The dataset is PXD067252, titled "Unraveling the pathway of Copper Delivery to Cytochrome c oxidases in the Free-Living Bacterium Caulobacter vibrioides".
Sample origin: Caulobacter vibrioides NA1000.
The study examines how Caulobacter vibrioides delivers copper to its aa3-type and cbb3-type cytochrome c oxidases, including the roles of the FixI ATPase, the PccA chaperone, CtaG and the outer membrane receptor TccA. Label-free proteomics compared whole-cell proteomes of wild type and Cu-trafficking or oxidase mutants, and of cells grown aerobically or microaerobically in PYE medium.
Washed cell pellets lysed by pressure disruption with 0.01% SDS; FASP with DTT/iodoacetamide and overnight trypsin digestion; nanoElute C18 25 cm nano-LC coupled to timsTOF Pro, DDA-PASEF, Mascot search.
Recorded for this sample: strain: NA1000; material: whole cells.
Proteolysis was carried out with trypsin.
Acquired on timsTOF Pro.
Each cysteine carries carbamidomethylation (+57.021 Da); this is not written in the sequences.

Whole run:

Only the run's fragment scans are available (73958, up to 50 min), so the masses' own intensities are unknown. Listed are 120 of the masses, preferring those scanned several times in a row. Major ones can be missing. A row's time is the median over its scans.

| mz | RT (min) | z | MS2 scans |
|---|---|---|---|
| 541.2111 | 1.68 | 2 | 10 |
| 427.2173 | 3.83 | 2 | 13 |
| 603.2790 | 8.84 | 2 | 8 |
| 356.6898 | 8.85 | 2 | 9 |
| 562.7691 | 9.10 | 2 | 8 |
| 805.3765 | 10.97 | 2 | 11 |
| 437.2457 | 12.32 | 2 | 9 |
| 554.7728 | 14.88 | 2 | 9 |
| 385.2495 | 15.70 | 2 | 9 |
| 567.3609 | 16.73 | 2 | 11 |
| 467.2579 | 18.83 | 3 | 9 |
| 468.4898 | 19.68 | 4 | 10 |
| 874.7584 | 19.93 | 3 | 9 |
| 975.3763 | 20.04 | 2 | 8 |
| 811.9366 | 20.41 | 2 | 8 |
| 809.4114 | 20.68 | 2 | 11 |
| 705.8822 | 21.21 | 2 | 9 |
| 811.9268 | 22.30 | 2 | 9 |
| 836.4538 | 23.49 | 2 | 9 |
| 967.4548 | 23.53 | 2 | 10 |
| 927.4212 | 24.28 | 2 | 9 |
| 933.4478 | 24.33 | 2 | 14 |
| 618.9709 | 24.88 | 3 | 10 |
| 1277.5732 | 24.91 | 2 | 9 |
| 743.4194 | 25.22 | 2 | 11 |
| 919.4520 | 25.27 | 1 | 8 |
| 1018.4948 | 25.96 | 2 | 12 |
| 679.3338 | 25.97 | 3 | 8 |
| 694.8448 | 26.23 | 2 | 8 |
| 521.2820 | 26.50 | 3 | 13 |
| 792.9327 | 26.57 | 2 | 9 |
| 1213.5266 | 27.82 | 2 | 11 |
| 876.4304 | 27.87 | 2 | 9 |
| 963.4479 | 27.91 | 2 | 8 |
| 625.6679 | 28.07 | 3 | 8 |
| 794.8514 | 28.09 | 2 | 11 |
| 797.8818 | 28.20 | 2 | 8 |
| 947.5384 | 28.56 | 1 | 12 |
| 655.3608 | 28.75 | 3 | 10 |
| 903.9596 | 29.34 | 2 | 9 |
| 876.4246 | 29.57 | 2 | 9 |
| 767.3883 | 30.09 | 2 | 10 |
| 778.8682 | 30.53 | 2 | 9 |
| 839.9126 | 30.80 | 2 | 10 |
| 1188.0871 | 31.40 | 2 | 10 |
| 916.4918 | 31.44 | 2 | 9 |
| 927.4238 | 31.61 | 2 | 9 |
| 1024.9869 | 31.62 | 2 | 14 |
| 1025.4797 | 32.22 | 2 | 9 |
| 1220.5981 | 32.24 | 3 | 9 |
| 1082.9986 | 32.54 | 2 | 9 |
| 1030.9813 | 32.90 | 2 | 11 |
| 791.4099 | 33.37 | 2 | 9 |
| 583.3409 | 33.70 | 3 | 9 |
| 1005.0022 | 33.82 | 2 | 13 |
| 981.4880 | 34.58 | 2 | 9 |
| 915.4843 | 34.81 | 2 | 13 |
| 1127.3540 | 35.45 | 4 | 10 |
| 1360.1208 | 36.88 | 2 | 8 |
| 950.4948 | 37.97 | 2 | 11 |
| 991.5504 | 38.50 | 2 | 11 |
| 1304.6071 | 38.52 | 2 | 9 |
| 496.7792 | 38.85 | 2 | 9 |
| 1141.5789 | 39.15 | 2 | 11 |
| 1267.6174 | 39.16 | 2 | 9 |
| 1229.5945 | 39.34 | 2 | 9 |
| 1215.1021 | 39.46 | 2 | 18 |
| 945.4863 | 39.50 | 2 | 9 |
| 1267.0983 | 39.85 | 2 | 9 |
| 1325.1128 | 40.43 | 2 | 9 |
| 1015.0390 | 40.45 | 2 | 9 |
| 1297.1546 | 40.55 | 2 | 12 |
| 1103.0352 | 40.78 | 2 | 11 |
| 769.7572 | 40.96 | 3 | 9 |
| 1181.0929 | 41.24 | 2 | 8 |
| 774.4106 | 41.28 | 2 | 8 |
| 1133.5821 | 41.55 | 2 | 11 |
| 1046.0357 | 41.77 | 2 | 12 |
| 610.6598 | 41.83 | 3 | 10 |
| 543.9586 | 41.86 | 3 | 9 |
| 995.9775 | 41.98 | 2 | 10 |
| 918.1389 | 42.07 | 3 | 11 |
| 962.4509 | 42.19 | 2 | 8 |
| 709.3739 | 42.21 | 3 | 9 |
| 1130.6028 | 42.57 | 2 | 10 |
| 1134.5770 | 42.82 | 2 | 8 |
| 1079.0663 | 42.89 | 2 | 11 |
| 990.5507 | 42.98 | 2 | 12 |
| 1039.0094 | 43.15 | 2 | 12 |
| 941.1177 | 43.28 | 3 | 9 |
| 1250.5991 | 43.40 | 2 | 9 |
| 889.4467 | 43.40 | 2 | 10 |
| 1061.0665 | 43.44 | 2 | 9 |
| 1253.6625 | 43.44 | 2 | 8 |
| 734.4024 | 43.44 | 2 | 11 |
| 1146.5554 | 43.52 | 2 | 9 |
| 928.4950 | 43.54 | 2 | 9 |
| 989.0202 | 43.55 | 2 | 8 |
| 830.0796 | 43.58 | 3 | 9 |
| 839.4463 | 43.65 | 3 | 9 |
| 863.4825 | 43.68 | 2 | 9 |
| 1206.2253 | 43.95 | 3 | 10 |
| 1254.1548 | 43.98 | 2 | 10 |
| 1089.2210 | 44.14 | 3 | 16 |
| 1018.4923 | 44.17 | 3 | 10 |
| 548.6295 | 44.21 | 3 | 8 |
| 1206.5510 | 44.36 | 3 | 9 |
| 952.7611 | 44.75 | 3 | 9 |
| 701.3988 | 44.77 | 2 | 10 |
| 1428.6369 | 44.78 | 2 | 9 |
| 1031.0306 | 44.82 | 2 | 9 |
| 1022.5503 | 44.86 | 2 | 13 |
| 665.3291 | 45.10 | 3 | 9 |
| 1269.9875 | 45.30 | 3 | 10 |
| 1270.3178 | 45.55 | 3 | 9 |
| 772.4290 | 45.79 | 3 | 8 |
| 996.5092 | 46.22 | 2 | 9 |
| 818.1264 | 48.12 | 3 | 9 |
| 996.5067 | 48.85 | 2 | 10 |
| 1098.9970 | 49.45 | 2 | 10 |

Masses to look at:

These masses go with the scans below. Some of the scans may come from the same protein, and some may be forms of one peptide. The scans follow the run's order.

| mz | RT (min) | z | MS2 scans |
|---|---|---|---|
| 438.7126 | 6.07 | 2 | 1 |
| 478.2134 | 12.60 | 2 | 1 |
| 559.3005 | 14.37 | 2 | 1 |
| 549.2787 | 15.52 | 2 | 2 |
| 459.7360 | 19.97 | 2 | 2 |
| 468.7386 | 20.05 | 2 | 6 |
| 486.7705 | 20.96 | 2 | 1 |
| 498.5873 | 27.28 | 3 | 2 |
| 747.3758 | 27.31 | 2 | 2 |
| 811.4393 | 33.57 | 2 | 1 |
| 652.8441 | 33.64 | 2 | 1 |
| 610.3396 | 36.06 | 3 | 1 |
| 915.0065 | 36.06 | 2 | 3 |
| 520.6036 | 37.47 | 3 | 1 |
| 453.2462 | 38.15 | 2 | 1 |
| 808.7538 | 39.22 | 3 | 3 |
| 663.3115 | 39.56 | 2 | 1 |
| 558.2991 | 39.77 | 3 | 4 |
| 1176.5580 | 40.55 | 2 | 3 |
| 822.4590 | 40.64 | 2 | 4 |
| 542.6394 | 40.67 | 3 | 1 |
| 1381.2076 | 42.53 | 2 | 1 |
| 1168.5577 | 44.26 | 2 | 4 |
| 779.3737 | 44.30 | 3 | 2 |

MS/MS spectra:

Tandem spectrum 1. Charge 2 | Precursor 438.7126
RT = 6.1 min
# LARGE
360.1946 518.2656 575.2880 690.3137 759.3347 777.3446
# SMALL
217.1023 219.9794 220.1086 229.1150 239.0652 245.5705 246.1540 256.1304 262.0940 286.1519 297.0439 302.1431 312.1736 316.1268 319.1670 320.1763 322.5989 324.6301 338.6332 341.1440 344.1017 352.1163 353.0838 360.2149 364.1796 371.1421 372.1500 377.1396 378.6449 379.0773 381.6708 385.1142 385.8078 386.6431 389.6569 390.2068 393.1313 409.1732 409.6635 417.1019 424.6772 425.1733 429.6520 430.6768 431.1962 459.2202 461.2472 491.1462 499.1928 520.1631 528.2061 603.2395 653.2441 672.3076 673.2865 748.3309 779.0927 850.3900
Peak assignments: 319.17 (y3 +SGR) | 390.21 (y4 +A) | 461.25 (y5 +A) | 518.27 (y6 +G) | 575.29 (y7 +G) | 690.31 (y8 +D) | 777.34 (y9 +S) | 302.14 (y3-NH3) | 672.31 (y8-H2O) | 673.29 (y8-NH3) | 759.33 (y9-H2O) | 341.14 (b4-H2O)
Proposed sequence: VSDGGAASGR (confidence 0.99)

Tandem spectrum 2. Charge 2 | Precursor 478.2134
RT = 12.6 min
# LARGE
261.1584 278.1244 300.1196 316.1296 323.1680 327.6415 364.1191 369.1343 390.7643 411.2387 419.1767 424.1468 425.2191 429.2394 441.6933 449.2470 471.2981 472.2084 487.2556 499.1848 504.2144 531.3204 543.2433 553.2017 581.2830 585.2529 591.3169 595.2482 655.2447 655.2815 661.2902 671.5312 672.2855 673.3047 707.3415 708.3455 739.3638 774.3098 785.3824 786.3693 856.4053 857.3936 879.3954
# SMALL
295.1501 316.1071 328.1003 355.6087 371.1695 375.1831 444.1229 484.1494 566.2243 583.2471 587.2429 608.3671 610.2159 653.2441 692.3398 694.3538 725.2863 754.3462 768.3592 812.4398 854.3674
Peak assignments: 261.16 (y2 +NK) | 429.24 (y4 +PA) | 707.34 (y6 +DY) | 854.37 (y7 +M[+15.9949]) | 364.12 (b3 +TM[+15.9949]D) | 411.24 (y4-H2O) | 419.18 (y7-NH3++) | 300.12 (b3-CH4SO)
Proposed sequence: TM[+15.9949]DYPANK (confidence 0.90)

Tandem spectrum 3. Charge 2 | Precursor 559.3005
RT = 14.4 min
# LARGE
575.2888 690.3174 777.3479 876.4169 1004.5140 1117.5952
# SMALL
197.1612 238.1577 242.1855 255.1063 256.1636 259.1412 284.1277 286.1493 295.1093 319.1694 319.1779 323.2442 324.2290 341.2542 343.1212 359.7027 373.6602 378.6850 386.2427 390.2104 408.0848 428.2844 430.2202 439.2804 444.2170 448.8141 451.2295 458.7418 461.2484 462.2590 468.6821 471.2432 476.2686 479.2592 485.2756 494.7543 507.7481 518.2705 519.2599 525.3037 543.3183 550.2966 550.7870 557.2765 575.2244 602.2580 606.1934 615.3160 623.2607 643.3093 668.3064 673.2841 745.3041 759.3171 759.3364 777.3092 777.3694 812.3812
Compared with scan 1, this peptide measures about 241.18 Da heavier. The peaks in common include scan 1's y3, y4, y5, y6, y7, y8 and y9.
Peak assignments: 319.17 (y3 +SGR) | 390.21 (y4 +A) | 461.25 (y5 +A) | 518.27 (y6 +G) | 575.29 (y7 +G) | 690.32 (y8 +D) | 777.35 (y9 +S) | 876.42 (y10 +V) | 1004.51 (y11 +K) | 242.19 (b2 +LK) | 341.25 (b3 +V) | 428.28 (b4 +S) | 543.32 (b5 +D) | 444.22 (y5-NH3) | 557.28 (y7-H2O) | 673.28 (y8-NH3) | 759.34 (y9-H2O) | 323.24 (b3-H2O) | 324.23 (b3-NH3) | 525.30 (b5-H2O) | 550.30 (precursor-H2O++) | 550.79 (precursor-NH3++) | 1117.60 (precursor)
Proposed sequence: LKVSDGGAASGR (confidence 0.99)

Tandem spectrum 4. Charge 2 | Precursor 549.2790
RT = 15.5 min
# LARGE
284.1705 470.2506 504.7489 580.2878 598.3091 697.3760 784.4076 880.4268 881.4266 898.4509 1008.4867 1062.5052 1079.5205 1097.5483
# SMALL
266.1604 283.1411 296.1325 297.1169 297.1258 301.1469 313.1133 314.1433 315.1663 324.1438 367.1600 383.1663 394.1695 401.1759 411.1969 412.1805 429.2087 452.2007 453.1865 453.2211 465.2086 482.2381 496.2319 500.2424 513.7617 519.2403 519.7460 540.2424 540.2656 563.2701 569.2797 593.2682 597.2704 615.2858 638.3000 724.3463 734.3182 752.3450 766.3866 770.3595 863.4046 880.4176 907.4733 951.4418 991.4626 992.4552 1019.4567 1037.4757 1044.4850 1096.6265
Peak assignments: 284.17 (y2 +HK) | 470.25 (y3 +W) | 598.31 (y4 +Q) | 697.38 (y5 +V) | 784.41 (y6 +S) | 898.45 (y7 +N) | 513.76 (y8++ +Q) | 314.14 (b3 +AQN) | 401.18 (b4 +S) | 500.24 (b5 +V) | 951.44 (b8 +QWH) | 266.16 (y2-H2O) | 453.22 (y3-NH3) | 881.43 (y7-NH3) | 1008.49 (y8-H2O) | 504.75 (y8-H2O++) | 296.13 (b3-H2O) | 297.12 (b3-NH3) | 383.17 (b4-H2O) | 482.24 (b5-H2O) | 540.27 (precursor-H2O++) | 1097.55 (precursor) | 315.17 (int. SVQ) | 324.14 (int. WH) | 429.21 (int. QNSV) | 452.20 (int. QWH)
Proposed sequence: AQNSVQWHK (confidence 0.99)

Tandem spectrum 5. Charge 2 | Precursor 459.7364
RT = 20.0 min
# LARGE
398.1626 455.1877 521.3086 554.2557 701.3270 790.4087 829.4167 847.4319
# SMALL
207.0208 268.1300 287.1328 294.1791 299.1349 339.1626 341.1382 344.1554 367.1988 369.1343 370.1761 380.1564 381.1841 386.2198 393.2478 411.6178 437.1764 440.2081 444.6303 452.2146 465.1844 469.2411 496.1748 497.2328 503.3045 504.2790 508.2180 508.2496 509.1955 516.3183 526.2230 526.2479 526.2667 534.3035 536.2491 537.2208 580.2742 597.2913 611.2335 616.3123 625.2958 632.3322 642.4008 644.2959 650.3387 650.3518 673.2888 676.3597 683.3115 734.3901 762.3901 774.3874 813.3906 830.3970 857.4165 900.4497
Peak assignments: 294.18 (y2 +FK) | 393.25 (y3 +V) | 521.31 (y4 +Q) | 650.35 (y5 +E) | 367.20 (y6++ +T[-18.0106]) | 790.41 (y7 +G) | 847.43 (y8 +G) | 398.16 (b5) | 526.22 (b6 +Q) | 625.30 (b7 +V) | 504.28 (y4-NH3) | 632.33 (y5-H2O) | 829.42 (y8-H2O) | 830.40 (y8-NH3) | 380.16 (b5-H2O) | 508.22 (b6-H2O) | 509.20 (b6-NH3)
Proposed sequence: AGGT[-18.0106]EQVFK (confidence 0.80) or AGGTE[-18.0106]QVFK (confidence 0.10)
The doubt is over which residue is modified.

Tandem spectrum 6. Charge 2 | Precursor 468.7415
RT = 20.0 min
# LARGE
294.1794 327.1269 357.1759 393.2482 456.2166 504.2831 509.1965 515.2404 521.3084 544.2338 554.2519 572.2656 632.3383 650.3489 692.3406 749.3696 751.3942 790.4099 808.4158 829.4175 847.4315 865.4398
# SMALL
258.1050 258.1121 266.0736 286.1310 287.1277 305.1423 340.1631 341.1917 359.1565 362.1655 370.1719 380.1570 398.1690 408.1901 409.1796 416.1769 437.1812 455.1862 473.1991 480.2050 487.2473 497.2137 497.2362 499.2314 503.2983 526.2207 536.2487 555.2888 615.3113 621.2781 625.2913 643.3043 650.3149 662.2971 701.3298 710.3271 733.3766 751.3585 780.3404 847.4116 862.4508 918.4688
Peak assignments: 294.18 (y2 +FK) | 393.25 (y3 +V) | 521.31 (y4 +Q) | 650.35 (y5 +E) | 751.39 (y6 +T) | 808.42 (y7 +G) | 865.44 (y8 +G) | 416.18 (b5) | 544.23 (b6 +Q) | 643.30 (b7 +V) | 503.30 (y4-H2O) | 504.28 (y4-NH3) | 632.34 (y5-H2O) | 733.38 (y6-H2O) | 790.41 (y7-H2O) | 847.43 (y8-H2O) | 398.17 (b5-H2O) | 526.22 (b6-H2O) | 625.29 (b7-H2O) | 615.31 (a7) | 357.18 (int. EQV) | 359.16 (int. TEQ)
Proposed sequence: AGGTEQVFK (confidence 0.99)
Likely interfering peptide: TKPHCNIGTIGHVDHGK (4+), giving 341.19 (y3) | 456.22 (y4) | 555.29 (y5) | 692.34 (y6) | 749.37 (y7) | 862.45 (y8)

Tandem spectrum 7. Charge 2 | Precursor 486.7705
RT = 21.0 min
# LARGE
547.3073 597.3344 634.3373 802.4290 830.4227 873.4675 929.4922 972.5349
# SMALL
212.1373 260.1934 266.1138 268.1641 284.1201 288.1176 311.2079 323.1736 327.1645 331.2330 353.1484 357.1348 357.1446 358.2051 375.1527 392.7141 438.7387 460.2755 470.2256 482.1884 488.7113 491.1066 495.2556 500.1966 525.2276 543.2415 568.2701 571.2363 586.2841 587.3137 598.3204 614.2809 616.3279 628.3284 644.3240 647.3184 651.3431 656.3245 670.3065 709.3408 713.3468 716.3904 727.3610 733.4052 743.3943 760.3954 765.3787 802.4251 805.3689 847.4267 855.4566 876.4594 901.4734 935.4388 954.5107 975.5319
Peak assignments: 260.19 (y2 +LK) | 331.23 (y3 +A) | 460.28 (y4 +E) | 547.31 (y5 +S) | 634.34 (y6 +S) | 733.41 (y7 +V) | 802.43 (y8 +S[-18.0106]) | 873.47 (y9 +A) | 713.35 (b8) | 616.33 (y6-H2O) | 716.39 (y7-NH3) | 358.21 (y7-H2O++) | 392.71 (y8-H2O++) | 855.46 (y9-H2O) | 495.26 (b6-H2O) | 212.14 (a3) | 972.53 (precursor) | 288.12 (int. SEA) | 327.16 (int. AS[-18.0106]VS) | 375.15 (int. SSEA)
Proposed sequence: VAS[-18.0106]VSSEALK (confidence 0.90)

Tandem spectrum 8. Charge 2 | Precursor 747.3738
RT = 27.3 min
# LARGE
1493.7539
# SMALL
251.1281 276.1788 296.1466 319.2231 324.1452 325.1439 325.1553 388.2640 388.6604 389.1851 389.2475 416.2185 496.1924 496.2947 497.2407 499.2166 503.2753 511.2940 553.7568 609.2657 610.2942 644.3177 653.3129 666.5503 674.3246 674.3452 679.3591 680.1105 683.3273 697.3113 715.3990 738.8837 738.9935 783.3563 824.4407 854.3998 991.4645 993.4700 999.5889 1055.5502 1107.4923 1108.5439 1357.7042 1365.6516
Peak assignments: 503.28 (y4) | 324.15 (b2 +HW) | 496.19 (b4 +GD) | 991.46 (b8) | 553.76 (b9++ +D) | 610.29 (b10++ +L) | 674.32 (b11++ +Q) | 824.44 (y7-H2O) | 296.15 (a2) | 1493.75 (precursor)
Proposed sequence: HWGDRPLEDLQK (confidence 0.90)

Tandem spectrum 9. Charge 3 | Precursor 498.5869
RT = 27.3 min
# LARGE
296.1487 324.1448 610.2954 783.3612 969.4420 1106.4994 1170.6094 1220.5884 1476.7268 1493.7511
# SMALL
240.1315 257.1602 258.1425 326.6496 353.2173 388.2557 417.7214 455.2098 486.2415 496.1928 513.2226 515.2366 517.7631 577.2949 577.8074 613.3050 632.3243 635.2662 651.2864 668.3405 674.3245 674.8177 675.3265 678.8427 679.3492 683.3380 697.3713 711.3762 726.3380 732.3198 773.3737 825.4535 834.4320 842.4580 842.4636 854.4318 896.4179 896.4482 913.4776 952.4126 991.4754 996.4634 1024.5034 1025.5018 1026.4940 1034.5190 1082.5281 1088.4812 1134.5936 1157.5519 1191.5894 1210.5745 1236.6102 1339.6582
Same neutral mass as scan 8, in a different charge state and at about the same time. The peaks in common include that scan's b2, b4, b8, b10++ and b11++.
Peak assignments: 388.26 (y3 +LQK) | 632.32 (y5 +ED) | 842.46 (y7 +PL) | 1170.61 (y10 +GDR) | 678.84 (y11++ +W) | 324.14 (b2 +HW) | 496.19 (b4 +GD) | 326.65 (b5++ +R) | 991.48 (b8 +PLE) | 1106.50 (b9 +D) | 610.30 (b10++ +L) | 674.32 (b11++ +Q) | 257.16 (y2-H2O) | 258.14 (y2-NH3) | 577.29 (y10-NH3++) | 1339.66 (y11-NH3) | 635.27 (b5-NH3) | 732.32 (b6-NH3) | 1088.48 (b9-H2O) | 296.15 (a2) | 1493.75 (precursor) | 455.21 (int. PLED) | 515.24 (int. WGDR)
Proposed sequence: HWGDRPLEDLQK (confidence 0.99)

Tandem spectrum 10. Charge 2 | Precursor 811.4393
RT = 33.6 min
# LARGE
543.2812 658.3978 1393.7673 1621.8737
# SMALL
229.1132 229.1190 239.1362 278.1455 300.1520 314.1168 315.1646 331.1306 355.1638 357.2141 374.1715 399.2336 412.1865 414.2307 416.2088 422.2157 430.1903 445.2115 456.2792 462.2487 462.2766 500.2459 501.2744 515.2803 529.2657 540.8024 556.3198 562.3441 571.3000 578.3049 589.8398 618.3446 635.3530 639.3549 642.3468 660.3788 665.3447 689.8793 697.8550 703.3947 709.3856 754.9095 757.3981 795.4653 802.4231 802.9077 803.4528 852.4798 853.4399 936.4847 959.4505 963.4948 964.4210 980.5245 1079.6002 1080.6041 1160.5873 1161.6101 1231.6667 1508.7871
Peak assignments: 462.28 (y4) | 658.40 (y6 +PV) | 795.47 (y7 +H) | 852.48 (y8 +G) | 980.52 (y9 +Q) | 1079.60 (y10 +V) | 589.84 (y11++ +V) | 618.34 (y12++ +G) | 1393.77 (y14 +AS) | 1508.79 (y15 +D) | 754.91 (y15++) | 229.12 (b2 +LD) | 300.15 (b3 +A) | 543.28 (b6 +SGV) | 642.35 (b7 +V) | 1160.59 (b12) | 1231.67 (b13 +A) | 963.49 (y9-NH3) | 515.28 (a6) | 802.42 (precursor-H2O++) | 1621.87 (precursor) | 315.16 (int. ASGV) | 422.22 (int. VQGH) | 1080.60 (y10 M+1)
Proposed sequence: LDASGVVQGHPVALMK (confidence 0.99)

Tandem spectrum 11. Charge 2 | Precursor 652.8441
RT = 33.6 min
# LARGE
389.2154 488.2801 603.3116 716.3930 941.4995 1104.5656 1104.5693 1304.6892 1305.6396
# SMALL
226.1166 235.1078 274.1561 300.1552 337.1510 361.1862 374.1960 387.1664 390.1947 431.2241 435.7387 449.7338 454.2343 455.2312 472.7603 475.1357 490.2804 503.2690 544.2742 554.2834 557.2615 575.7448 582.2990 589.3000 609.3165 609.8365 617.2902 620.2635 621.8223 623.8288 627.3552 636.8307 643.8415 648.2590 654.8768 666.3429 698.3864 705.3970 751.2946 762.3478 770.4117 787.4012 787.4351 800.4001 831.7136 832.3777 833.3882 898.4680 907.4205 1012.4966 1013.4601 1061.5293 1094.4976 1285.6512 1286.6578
Peak assignments: 389.22 (y4) | 488.28 (y5 +V) | 603.31 (y6 +D) | 716.39 (y7 +L) | 787.44 (y8 +A) | 435.74 (y9++ +T[-18.0106]) | 941.50 (y10 +A) | 1104.57 (y11 +Y) | 589.30 (b6) | 698.39 (y7-H2O) | 770.41 (y8-NH3) | 544.27 (y11-NH3++) | 898.47 (b9-H2O) | 643.84 (precursor-H2O++) | 1304.69 (precursor) | 235.11 (int. YA) | 300.16 (int. ALD)
Proposed sequence: SIYAT[-18.0106]ALDVGQGK (confidence 0.90)

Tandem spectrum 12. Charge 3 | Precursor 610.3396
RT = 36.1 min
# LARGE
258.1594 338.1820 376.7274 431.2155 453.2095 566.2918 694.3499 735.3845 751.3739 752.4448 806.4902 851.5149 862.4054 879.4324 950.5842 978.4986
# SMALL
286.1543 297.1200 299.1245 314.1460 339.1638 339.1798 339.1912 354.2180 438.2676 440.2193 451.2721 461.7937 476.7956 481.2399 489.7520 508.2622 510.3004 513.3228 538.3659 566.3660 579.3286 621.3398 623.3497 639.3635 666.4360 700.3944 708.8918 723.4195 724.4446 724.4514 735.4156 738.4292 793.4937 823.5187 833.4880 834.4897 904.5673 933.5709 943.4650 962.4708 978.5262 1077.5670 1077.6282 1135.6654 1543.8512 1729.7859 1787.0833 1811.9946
Peak assignments: 338.18 (y2 +YR) | 453.21 (y3 +D) | 566.29 (y4 +L) | 694.35 (y5 +Q) | 751.37 (y6 +G) | 879.43 (y7 +Q) | 440.22 (y7++) | 978.50 (y8 +V) | 489.75 (y8++) | 1077.57 (y9 +V) | 1543.85 (y13) | 286.15 (b2 +WV) | 639.36 (b5 +KPQ) | 752.44 (b6 +L) | 376.73 (b6++) | 851.51 (b7 +V) | 950.58 (b8 +V) | 1135.67 (b10 +QG) | 339.16 (y5-NH3++) | 862.41 (y7-NH3) | 431.22 (y7-H2O++) | 481.24 (y8-NH3++) | 735.42 (b6-NH3) | 834.49 (b7-NH3) | 258.16 (a2) | 724.45 (a6) | 823.52 (a7) | 314.15 (int. QGQ) | 438.27 (int. PQLV)
Proposed sequence: WVKPQLVVQGQLDYR (confidence 0.99)

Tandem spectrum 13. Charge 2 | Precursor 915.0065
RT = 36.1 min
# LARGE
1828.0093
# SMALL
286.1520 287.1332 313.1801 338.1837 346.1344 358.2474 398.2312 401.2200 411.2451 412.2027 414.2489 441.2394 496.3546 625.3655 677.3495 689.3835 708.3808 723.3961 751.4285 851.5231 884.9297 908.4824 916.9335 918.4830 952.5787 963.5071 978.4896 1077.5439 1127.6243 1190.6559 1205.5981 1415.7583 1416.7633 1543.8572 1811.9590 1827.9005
Same neutral mass as scan 12, in a different charge state and at about the same time. Shared peaks include that scan's b2, b7, y2, y8 and y13.
Peak assignments: 338.18 (y2 +YR) | 978.49 (y8) | 1190.66 (y10 +LV) | 1415.76 (y12 +PQ) | 708.38 (y12++) | 1543.86 (y13 +K) | 286.15 (b2 +WV) | 414.25 (b3 +K) | 851.52 (b7)
Proposed sequence: WVKPQLVVQGQLDYR (confidence 0.90)

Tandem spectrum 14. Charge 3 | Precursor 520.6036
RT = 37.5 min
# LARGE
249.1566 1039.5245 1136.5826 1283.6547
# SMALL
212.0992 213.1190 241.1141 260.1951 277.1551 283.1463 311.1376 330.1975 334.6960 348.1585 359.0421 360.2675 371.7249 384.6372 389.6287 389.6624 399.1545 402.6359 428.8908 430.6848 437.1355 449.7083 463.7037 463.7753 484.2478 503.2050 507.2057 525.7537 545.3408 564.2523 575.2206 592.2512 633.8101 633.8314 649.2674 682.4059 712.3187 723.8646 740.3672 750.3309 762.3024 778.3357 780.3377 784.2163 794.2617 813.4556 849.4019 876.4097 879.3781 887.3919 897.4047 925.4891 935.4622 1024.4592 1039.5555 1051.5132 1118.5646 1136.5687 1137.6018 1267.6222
Peak assignments: 260.20 (y2 +LK) | 545.34 (y4 +WV) | 682.41 (y5 +H) | 925.49 (y7 +EN) | 1039.52 (y8 +N) | 1136.58 (y9 +P) | 1283.65 (y10 +F) | 723.86 (y11++ +Y) | 277.16 (b2 +LY) | 1118.56 (y9-H2O) | 633.81 (y10-NH3++) | 249.16 (a2) | 283.15 (int. YF-CO) | 311.14 (int. YF) | 592.25 (int. PNENH)
Proposed sequence: LYFPNENHWVLK (confidence 0.99)

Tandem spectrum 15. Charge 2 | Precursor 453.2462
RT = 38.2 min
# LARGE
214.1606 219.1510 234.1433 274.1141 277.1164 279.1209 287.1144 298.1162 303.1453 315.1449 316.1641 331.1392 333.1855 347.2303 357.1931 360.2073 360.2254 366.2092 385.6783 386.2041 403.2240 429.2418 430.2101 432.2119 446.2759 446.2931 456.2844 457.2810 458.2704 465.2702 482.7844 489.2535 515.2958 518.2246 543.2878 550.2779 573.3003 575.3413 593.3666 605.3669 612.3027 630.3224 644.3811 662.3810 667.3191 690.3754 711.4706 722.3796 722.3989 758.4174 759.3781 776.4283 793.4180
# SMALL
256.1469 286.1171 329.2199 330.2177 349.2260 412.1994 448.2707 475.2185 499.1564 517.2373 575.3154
Peak assignments: 234.14 (y2 +SK) | 347.23 (y3 +L) | 446.29 (y4 +V) | 593.37 (y5 +F) | 662.38 (y6 +S[-18.0106]) | 759.38 (b7) | 329.22 (y3-H2O) | 575.34 (y5-H2O) | 644.38 (y6-H2O) | 316.16 (int. S[-18.0106]FV) | 360.23 (int. FVL)
Proposed sequence: GWS[-18.0106]FVLSK (confidence 0.90)

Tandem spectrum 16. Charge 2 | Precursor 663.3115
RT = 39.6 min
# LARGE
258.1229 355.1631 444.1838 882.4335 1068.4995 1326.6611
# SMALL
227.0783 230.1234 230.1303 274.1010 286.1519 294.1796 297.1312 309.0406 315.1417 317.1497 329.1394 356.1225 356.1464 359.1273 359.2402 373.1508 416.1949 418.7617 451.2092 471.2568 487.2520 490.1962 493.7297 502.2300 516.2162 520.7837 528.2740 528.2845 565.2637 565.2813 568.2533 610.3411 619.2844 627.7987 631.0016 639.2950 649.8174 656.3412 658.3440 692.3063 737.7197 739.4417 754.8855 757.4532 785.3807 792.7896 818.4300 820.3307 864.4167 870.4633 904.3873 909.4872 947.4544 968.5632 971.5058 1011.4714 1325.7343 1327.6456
Peak assignments: 294.18 (y2 +FK) | 528.28 (y4 +FS) | 656.34 (y5 +Q) | 785.38 (y6 +E) | 882.43 (y7 +P) | 1011.47 (y8 +E) | 1068.50 (y9 +G) | 627.80 (y10++ +W) | 258.12 (b2 +AW) | 315.14 (b3 +G) | 444.18 (b4 +E) | 864.42 (y7-H2O) | 619.28 (y10-NH3++) | 297.13 (b3-H2O) | 230.13 (a2) | 416.19 (a4) | 355.16 (int. PEQ) | 356.15 (int. EPE) | 373.15 (int. WGE) | 502.23 (int. PEQF)
Proposed sequence: AWGEPEQFSFK (confidence 0.99)

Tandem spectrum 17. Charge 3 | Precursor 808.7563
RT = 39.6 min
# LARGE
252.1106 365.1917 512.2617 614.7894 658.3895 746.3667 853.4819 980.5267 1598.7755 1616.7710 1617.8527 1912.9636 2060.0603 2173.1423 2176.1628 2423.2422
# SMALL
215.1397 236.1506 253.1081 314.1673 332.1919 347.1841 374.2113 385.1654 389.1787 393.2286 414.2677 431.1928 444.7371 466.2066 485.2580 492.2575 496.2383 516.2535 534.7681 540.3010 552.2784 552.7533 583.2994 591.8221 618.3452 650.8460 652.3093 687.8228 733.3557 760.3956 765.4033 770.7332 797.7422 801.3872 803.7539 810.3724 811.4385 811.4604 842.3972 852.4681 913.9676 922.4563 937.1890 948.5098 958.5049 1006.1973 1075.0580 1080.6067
Compared with scan 10, this peptide measures about 802.38 Da heavier. The peaks in common include that scan's y6, y8, y9 and y12++.
Peak assignments: 658.39 (y6) | 852.47 (y8 +GH) | 980.53 (y9 +Q) | 540.30 (y10++ +V) | 618.35 (y12++ +GV) | 811.44 (y16++) | 1912.96 (y19 +AYG) | 2060.06 (y20 +F) | 2173.14 (y21 +L) | 770.73 (y22+++ +H) | 252.11 (b2 +NH) | 365.19 (b3 +L) | 512.26 (b4 +F) | 583.30 (b5 +A) | 746.37 (b6 +Y) | 516.25 (b9++ +GLD) | 374.21 (y3-NH3) | 347.18 (b3-H2O) | 614.79 (b12-H2O++)
Proposed sequence: NHLFAYGLDASGVVQGHPVALMK (confidence 0.99)

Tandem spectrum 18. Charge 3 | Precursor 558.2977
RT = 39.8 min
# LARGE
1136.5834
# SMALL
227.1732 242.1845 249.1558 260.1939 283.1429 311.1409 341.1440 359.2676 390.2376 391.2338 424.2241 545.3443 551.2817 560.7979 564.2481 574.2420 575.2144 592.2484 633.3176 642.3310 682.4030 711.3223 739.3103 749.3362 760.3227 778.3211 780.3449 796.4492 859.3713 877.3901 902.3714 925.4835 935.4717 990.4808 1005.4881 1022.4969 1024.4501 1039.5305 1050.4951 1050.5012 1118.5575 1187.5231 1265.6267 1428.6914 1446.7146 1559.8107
Relative to scan 14, this peptide measures about 113.08 Da heavier. Recurring here: that scan's y2, y4, y5, y7, y8 and y9. Moved by the same mass: that scan's b2 to 390.24 (b3 here).
Peak assignments: 260.19 (y2 +LK) | 359.27 (y3 +V) | 545.34 (y4 +W) | 682.40 (y5 +H) | 796.45 (y6 +N) | 925.48 (y7 +E) | 1039.53 (y8 +N) | 1136.58 (y9 +P) | 642.33 (y10++ +F) | 1446.71 (y11 +Y) | 1559.81 (y12 +L) | 227.17 (b2 +LL) | 390.24 (b3 +Y) | 242.18 (y2-H2O) | 1022.50 (y8-NH3) | 1118.56 (y9-H2O) | 1265.63 (y10-H2O) | 633.32 (y10-H2O++) | 1428.69 (y11-H2O) | 283.14 (int. YF-CO) | 311.14 (int. YF) | 341.14 (int. PNE) | 424.22 (int. LYF) | 592.25 (int. PNENH) | 778.32 (int. PNENHW)
Proposed sequence: LLYFPNENHWVLK (confidence 0.99)

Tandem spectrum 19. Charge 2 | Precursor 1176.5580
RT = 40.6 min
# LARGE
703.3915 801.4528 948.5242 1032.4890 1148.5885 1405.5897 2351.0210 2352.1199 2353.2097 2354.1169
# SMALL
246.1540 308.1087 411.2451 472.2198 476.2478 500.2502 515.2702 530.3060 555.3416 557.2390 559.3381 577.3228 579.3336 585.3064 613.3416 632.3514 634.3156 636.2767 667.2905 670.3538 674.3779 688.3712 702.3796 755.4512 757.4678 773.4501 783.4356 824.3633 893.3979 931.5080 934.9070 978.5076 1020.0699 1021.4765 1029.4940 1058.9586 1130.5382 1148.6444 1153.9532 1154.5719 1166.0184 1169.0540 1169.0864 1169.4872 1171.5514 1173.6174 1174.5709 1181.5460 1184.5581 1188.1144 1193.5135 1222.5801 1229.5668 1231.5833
Peak assignments: 246.15 (y2 +AR) | 476.25 (y4 +TE) | 636.28 (y5 +C) | 1032.49 (y9) | 934.91 (y16++) | 702.38 (b7) | 801.45 (b8 +V) | 948.52 (b9 +F) | 613.34 (b6-H2O) | 783.44 (b8-H2O) | 2352.12 (precursor)
Proposed sequence: TIVVAM[+15.9949]AVFPDCPDLACTEAR (confidence 0.90)

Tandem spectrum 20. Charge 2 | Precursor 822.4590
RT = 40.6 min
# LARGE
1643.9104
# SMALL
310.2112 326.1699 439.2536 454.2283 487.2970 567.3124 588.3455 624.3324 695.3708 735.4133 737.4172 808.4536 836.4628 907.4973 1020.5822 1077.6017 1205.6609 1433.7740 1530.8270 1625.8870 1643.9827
Peak assignments: 487.30 (y4) | 588.35 (y5 +T) | 735.41 (y6 +F) | 836.46 (y7 +T) | 907.50 (y8 +A) | 1020.58 (y9 +L) | 1077.60 (y10 +G) | 1205.66 (y11 +Q) | 1433.77 (y13 +VE) | 1530.83 (y14 +P) | 310.21 (b3 +IPV) | 439.25 (b4 +E) | 567.31 (b5 +Q) | 624.33 (b6 +G) | 737.42 (b7 +L) | 808.45 (b8 +A) | 1643.91 (precursor) | 326.17 (int. PVE) | 454.23 (int. PVEQ)
Proposed sequence: IPVEQGLATFTALQR (confidence 0.99)

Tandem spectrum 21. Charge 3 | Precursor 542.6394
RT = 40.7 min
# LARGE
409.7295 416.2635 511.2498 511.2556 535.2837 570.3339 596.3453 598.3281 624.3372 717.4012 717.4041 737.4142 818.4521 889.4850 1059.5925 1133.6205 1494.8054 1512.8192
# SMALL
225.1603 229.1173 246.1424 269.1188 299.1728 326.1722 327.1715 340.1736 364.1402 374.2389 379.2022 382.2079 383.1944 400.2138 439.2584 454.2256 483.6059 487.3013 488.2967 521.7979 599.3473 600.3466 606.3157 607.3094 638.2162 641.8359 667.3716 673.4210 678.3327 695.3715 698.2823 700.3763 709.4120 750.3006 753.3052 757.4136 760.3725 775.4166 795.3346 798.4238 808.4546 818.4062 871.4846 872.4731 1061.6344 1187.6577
Relative to scan 20, this peptide measures about 18.01 Da lighter. Recurring here: that scan's b4, b6, b7, b8 and y4. Moved by the same mass: that scan's y5 to 570.33, y6 to 717.40, y7 to 818.45, y8 to 889.49, y10 to 1059.59.
Peak assignments: 416.26 (y3 +LQR) | 487.30 (y4 +A) | 570.33 (y5 +T[-18.0106]) | 717.40 (y6 +F) | 818.45 (y7 +T) | 409.73 (y7++) | 889.49 (y8 +A) | 1059.59 (y10 +GL) | 1187.66 (y11 +Q) | 1512.82 (y14 +PVE) | 439.26 (b4) | 624.34 (b6 +QG) | 737.41 (b7 +L) | 808.45 (b8 +A) | 700.38 (y6-NH3) | 871.48 (y8-H2O) | 872.47 (y8-NH3) | 521.80 (y10-NH3++) | 1494.81 (y14-H2O) | 606.32 (b6-H2O) | 607.31 (b6-NH3) | 229.12 (int. VE) | 299.17 (int. QGL) | 326.17 (int. PVE) | 511.25 (int. PVEQG)
Proposed sequence: IPVEQGLATFT[-18.0106]ALQR (confidence 0.90)

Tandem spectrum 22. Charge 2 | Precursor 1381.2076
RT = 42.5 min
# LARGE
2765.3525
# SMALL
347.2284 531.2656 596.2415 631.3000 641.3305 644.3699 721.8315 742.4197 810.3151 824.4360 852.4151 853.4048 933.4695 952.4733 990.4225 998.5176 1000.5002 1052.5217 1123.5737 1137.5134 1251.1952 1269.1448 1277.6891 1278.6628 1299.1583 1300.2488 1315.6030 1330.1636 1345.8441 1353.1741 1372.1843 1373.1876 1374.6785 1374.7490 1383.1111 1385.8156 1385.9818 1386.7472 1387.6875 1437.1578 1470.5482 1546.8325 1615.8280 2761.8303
Peak assignments: 347.23 (y3 +SLK) | 1277.69 (y13) | 852.42 (b9) | 1052.52 (b11 +VT) | 1123.57 (b12 +A) | 933.47 (b10-H2O) | 1299.16 (b27-H2O++) | 1372.18 (precursor-H2O++)
Proposed sequence: VSALTGEGHVTAFDVGPSGIVFASDSLK (confidence 0.60) or none of these (confidence 0.40)

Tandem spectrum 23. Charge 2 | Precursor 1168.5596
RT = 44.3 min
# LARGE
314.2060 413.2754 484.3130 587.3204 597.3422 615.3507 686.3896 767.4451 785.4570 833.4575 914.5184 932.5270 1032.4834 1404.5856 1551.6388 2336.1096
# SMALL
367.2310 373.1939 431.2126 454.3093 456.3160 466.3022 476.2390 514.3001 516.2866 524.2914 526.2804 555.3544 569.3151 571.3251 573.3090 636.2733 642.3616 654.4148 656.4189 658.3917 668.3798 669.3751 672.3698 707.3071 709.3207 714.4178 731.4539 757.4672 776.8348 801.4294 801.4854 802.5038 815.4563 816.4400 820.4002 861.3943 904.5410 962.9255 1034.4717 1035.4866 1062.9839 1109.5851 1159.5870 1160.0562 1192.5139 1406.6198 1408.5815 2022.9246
Compared with scan 19, the neutral mass is about 16.00 Da lighter. The peaks in common include scan 19's y4, y5 and y9. Shifted by that mass: scan 19's b7 to 686.39, b8 to 785.46, b9 to 932.53.
Peak assignments: 476.24 (y4) | 636.27 (y5 +C) | 707.31 (y6 +A) | 820.40 (y7 +L) | 1032.48 (y9 +PD) | 1192.51 (y10 +C) | 1404.59 (y12 +PD) | 1551.64 (y13 +F) | 861.39 (y15++ +AV) | 2022.92 (y18 +VAM) | 314.21 (b3 +TIV) | 413.28 (b4 +V) | 484.31 (b5 +A) | 615.35 (b6 +M) | 686.39 (b7 +A) | 785.46 (b8 +V) | 932.53 (b9 +F) | 466.30 (b5-H2O) | 597.34 (b6-H2O) | 668.38 (b7-H2O) | 767.45 (b8-H2O) | 914.52 (b9-H2O) | 456.32 (a5) | 658.39 (a7) | 757.47 (a8) | 1160.06 (precursor-NH3++) | 2336.11 (precursor)
Proposed sequence: TIVVAMAVFPDCPDLACTEAR (confidence 0.99)

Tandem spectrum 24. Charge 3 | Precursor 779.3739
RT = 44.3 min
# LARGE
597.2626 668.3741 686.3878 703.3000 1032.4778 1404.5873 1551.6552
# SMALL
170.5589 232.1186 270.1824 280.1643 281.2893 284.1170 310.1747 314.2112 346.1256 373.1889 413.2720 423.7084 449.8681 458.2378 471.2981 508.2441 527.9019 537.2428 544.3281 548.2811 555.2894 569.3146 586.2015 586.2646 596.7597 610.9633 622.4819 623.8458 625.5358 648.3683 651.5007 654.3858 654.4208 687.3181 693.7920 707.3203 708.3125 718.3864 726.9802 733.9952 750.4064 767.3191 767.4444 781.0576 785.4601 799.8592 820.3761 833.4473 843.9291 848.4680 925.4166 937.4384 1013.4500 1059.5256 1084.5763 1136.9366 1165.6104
Same neutral mass as scan 23, in a different charge state and at about the same time. The peaks in common include that scan's b3, b4, b7, b8, y6, y9, y12 and y13.
Peak assignments: 707.32 (y6) | 1032.48 (y9 +PDL) | 596.76 (y10++ +C) | 1404.59 (y12 +PD) | 1551.66 (y13 +F) | 314.21 (b3 +TIV) | 413.27 (b4 +V) | 686.39 (b7 +AMA) | 785.46 (b8 +V) | 458.24 (y4-H2O) | 693.79 (y12-H2O++) | 767.32 (y13-H2O++) | 668.37 (b7-H2O) | 767.44 (b8-H2O) | 270.18 (int. VVA) | 373.19 (int. VAMA)
Proposed sequence: TIVVAMAVFPDCPDLACTEAR (confidence 0.90)

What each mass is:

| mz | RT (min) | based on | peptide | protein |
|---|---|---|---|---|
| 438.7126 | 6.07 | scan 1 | VSDGGAASGR | Acylamino-acid-releasing enzyme (A0A0H3C9P9) |
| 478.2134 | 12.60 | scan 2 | TM[+15.9949]DYPANK | Acylamino-acid-releasing enzyme (A0A0H3C9P9) |
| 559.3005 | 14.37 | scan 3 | LKVSDGGAASGR | Acylamino-acid-releasing enzyme (A0A0H3C9P9) |
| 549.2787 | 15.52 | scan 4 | AQNSVQWHK | Acylamino-acid-releasing enzyme (A0A0H3C9P9) |
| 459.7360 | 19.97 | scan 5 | AGGT[-18.0106]EQVFK (site uncertain) | Acylamino-acid-releasing enzyme (A0A0H3C9P9) |
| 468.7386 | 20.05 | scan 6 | AGGTEQVFK | Acylamino-acid-releasing enzyme (A0A0H3C9P9) |
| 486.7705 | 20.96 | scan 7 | VAS[-18.0106]VSSEALK | Acylamino-acid-releasing enzyme (A0A0H3C9P9) |
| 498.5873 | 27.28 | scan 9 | HWGDRPLEDLQK | Acylamino-acid-releasing enzyme (A0A0H3C9P9) |
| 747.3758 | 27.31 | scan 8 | HWGDRPLEDLQK | Acylamino-acid-releasing enzyme (A0A0H3C9P9) |
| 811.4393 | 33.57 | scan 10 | LDASGVVQGHPVALMK | Acylamino-acid-releasing enzyme (A0A0H3C9P9) |
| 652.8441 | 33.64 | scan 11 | SIYAT[-18.0106]ALDVGQGK | Acylamino-acid-releasing enzyme (A0A0H3C9P9) |
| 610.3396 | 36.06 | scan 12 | WVKPQLVVQGQLDYR | Acylamino-acid-releasing enzyme (A0A0H3C9P9) |
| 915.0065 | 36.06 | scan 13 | WVKPQLVVQGQLDYR | Acylamino-acid-releasing enzyme (A0A0H3C9P9) |
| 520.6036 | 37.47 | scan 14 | LYFPNENHWVLK | Acylamino-acid-releasing enzyme (A0A0H3C9P9) |
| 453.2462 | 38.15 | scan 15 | GWS[-18.0106]FVLSK | Acylamino-acid-releasing enzyme (A0A0H3C9P9) |
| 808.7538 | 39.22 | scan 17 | NHLFAYGLDASGVVQGHPVALMK | Acylamino-acid-releasing enzyme (A0A0H3C9P9) |
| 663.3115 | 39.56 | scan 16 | AWGEPEQFSFK | Acylamino-acid-releasing enzyme (A0A0H3C9P9) |
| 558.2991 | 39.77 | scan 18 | LLYFPNENHWVLK | Acylamino-acid-releasing enzyme (A0A0H3C9P9) |
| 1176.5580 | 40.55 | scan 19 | TIVVAM[+15.9949]AVFPDCPDLACTEAR | Acylamino-acid-releasing enzyme (A0A0H3C9P9) |
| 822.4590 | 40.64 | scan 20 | IPVEQGLATFTALQR | Acylamino-acid-releasing enzyme (A0A0H3C9P9) |
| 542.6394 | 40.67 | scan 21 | IPVEQGLATFT[-18.0106]ALQR | Acylamino-acid-releasing enzyme (A0A0H3C9P9) |
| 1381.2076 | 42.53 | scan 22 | VSALTGEGHVTAFDVGPSGIVFASDSLK (uncertain) | Acylamino-acid-releasing enzyme (A0A0H3C9P9), if the peptide is right |
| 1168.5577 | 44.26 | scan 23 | TIVVAMAVFPDCPDLACTEAR | Acylamino-acid-releasing enzyme (A0A0H3C9P9) |
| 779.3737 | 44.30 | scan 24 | TIVVAMAVFPDCPDLACTEAR | Acylamino-acid-releasing enzyme (A0A0H3C9P9) |

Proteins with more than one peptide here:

- Scans 1, 2, 3, 4, 5, 6, 7, 8, 9, 10, 11, 12, 13, 14, 15, 16, 17, 18, 19, 20, 21, 23 and 24: 17 peptides of Acylamino-acid-releasing enzyme (CCNA_02065, A0A0H3C9P9). These scans cover residues 66-73, 92-103, 118-126, 155-175, 206-228, 355-367, 422-431, 434-444, 523-542, 626-655 and 662-683 of its 700 residues. Scan 22 may belong here too.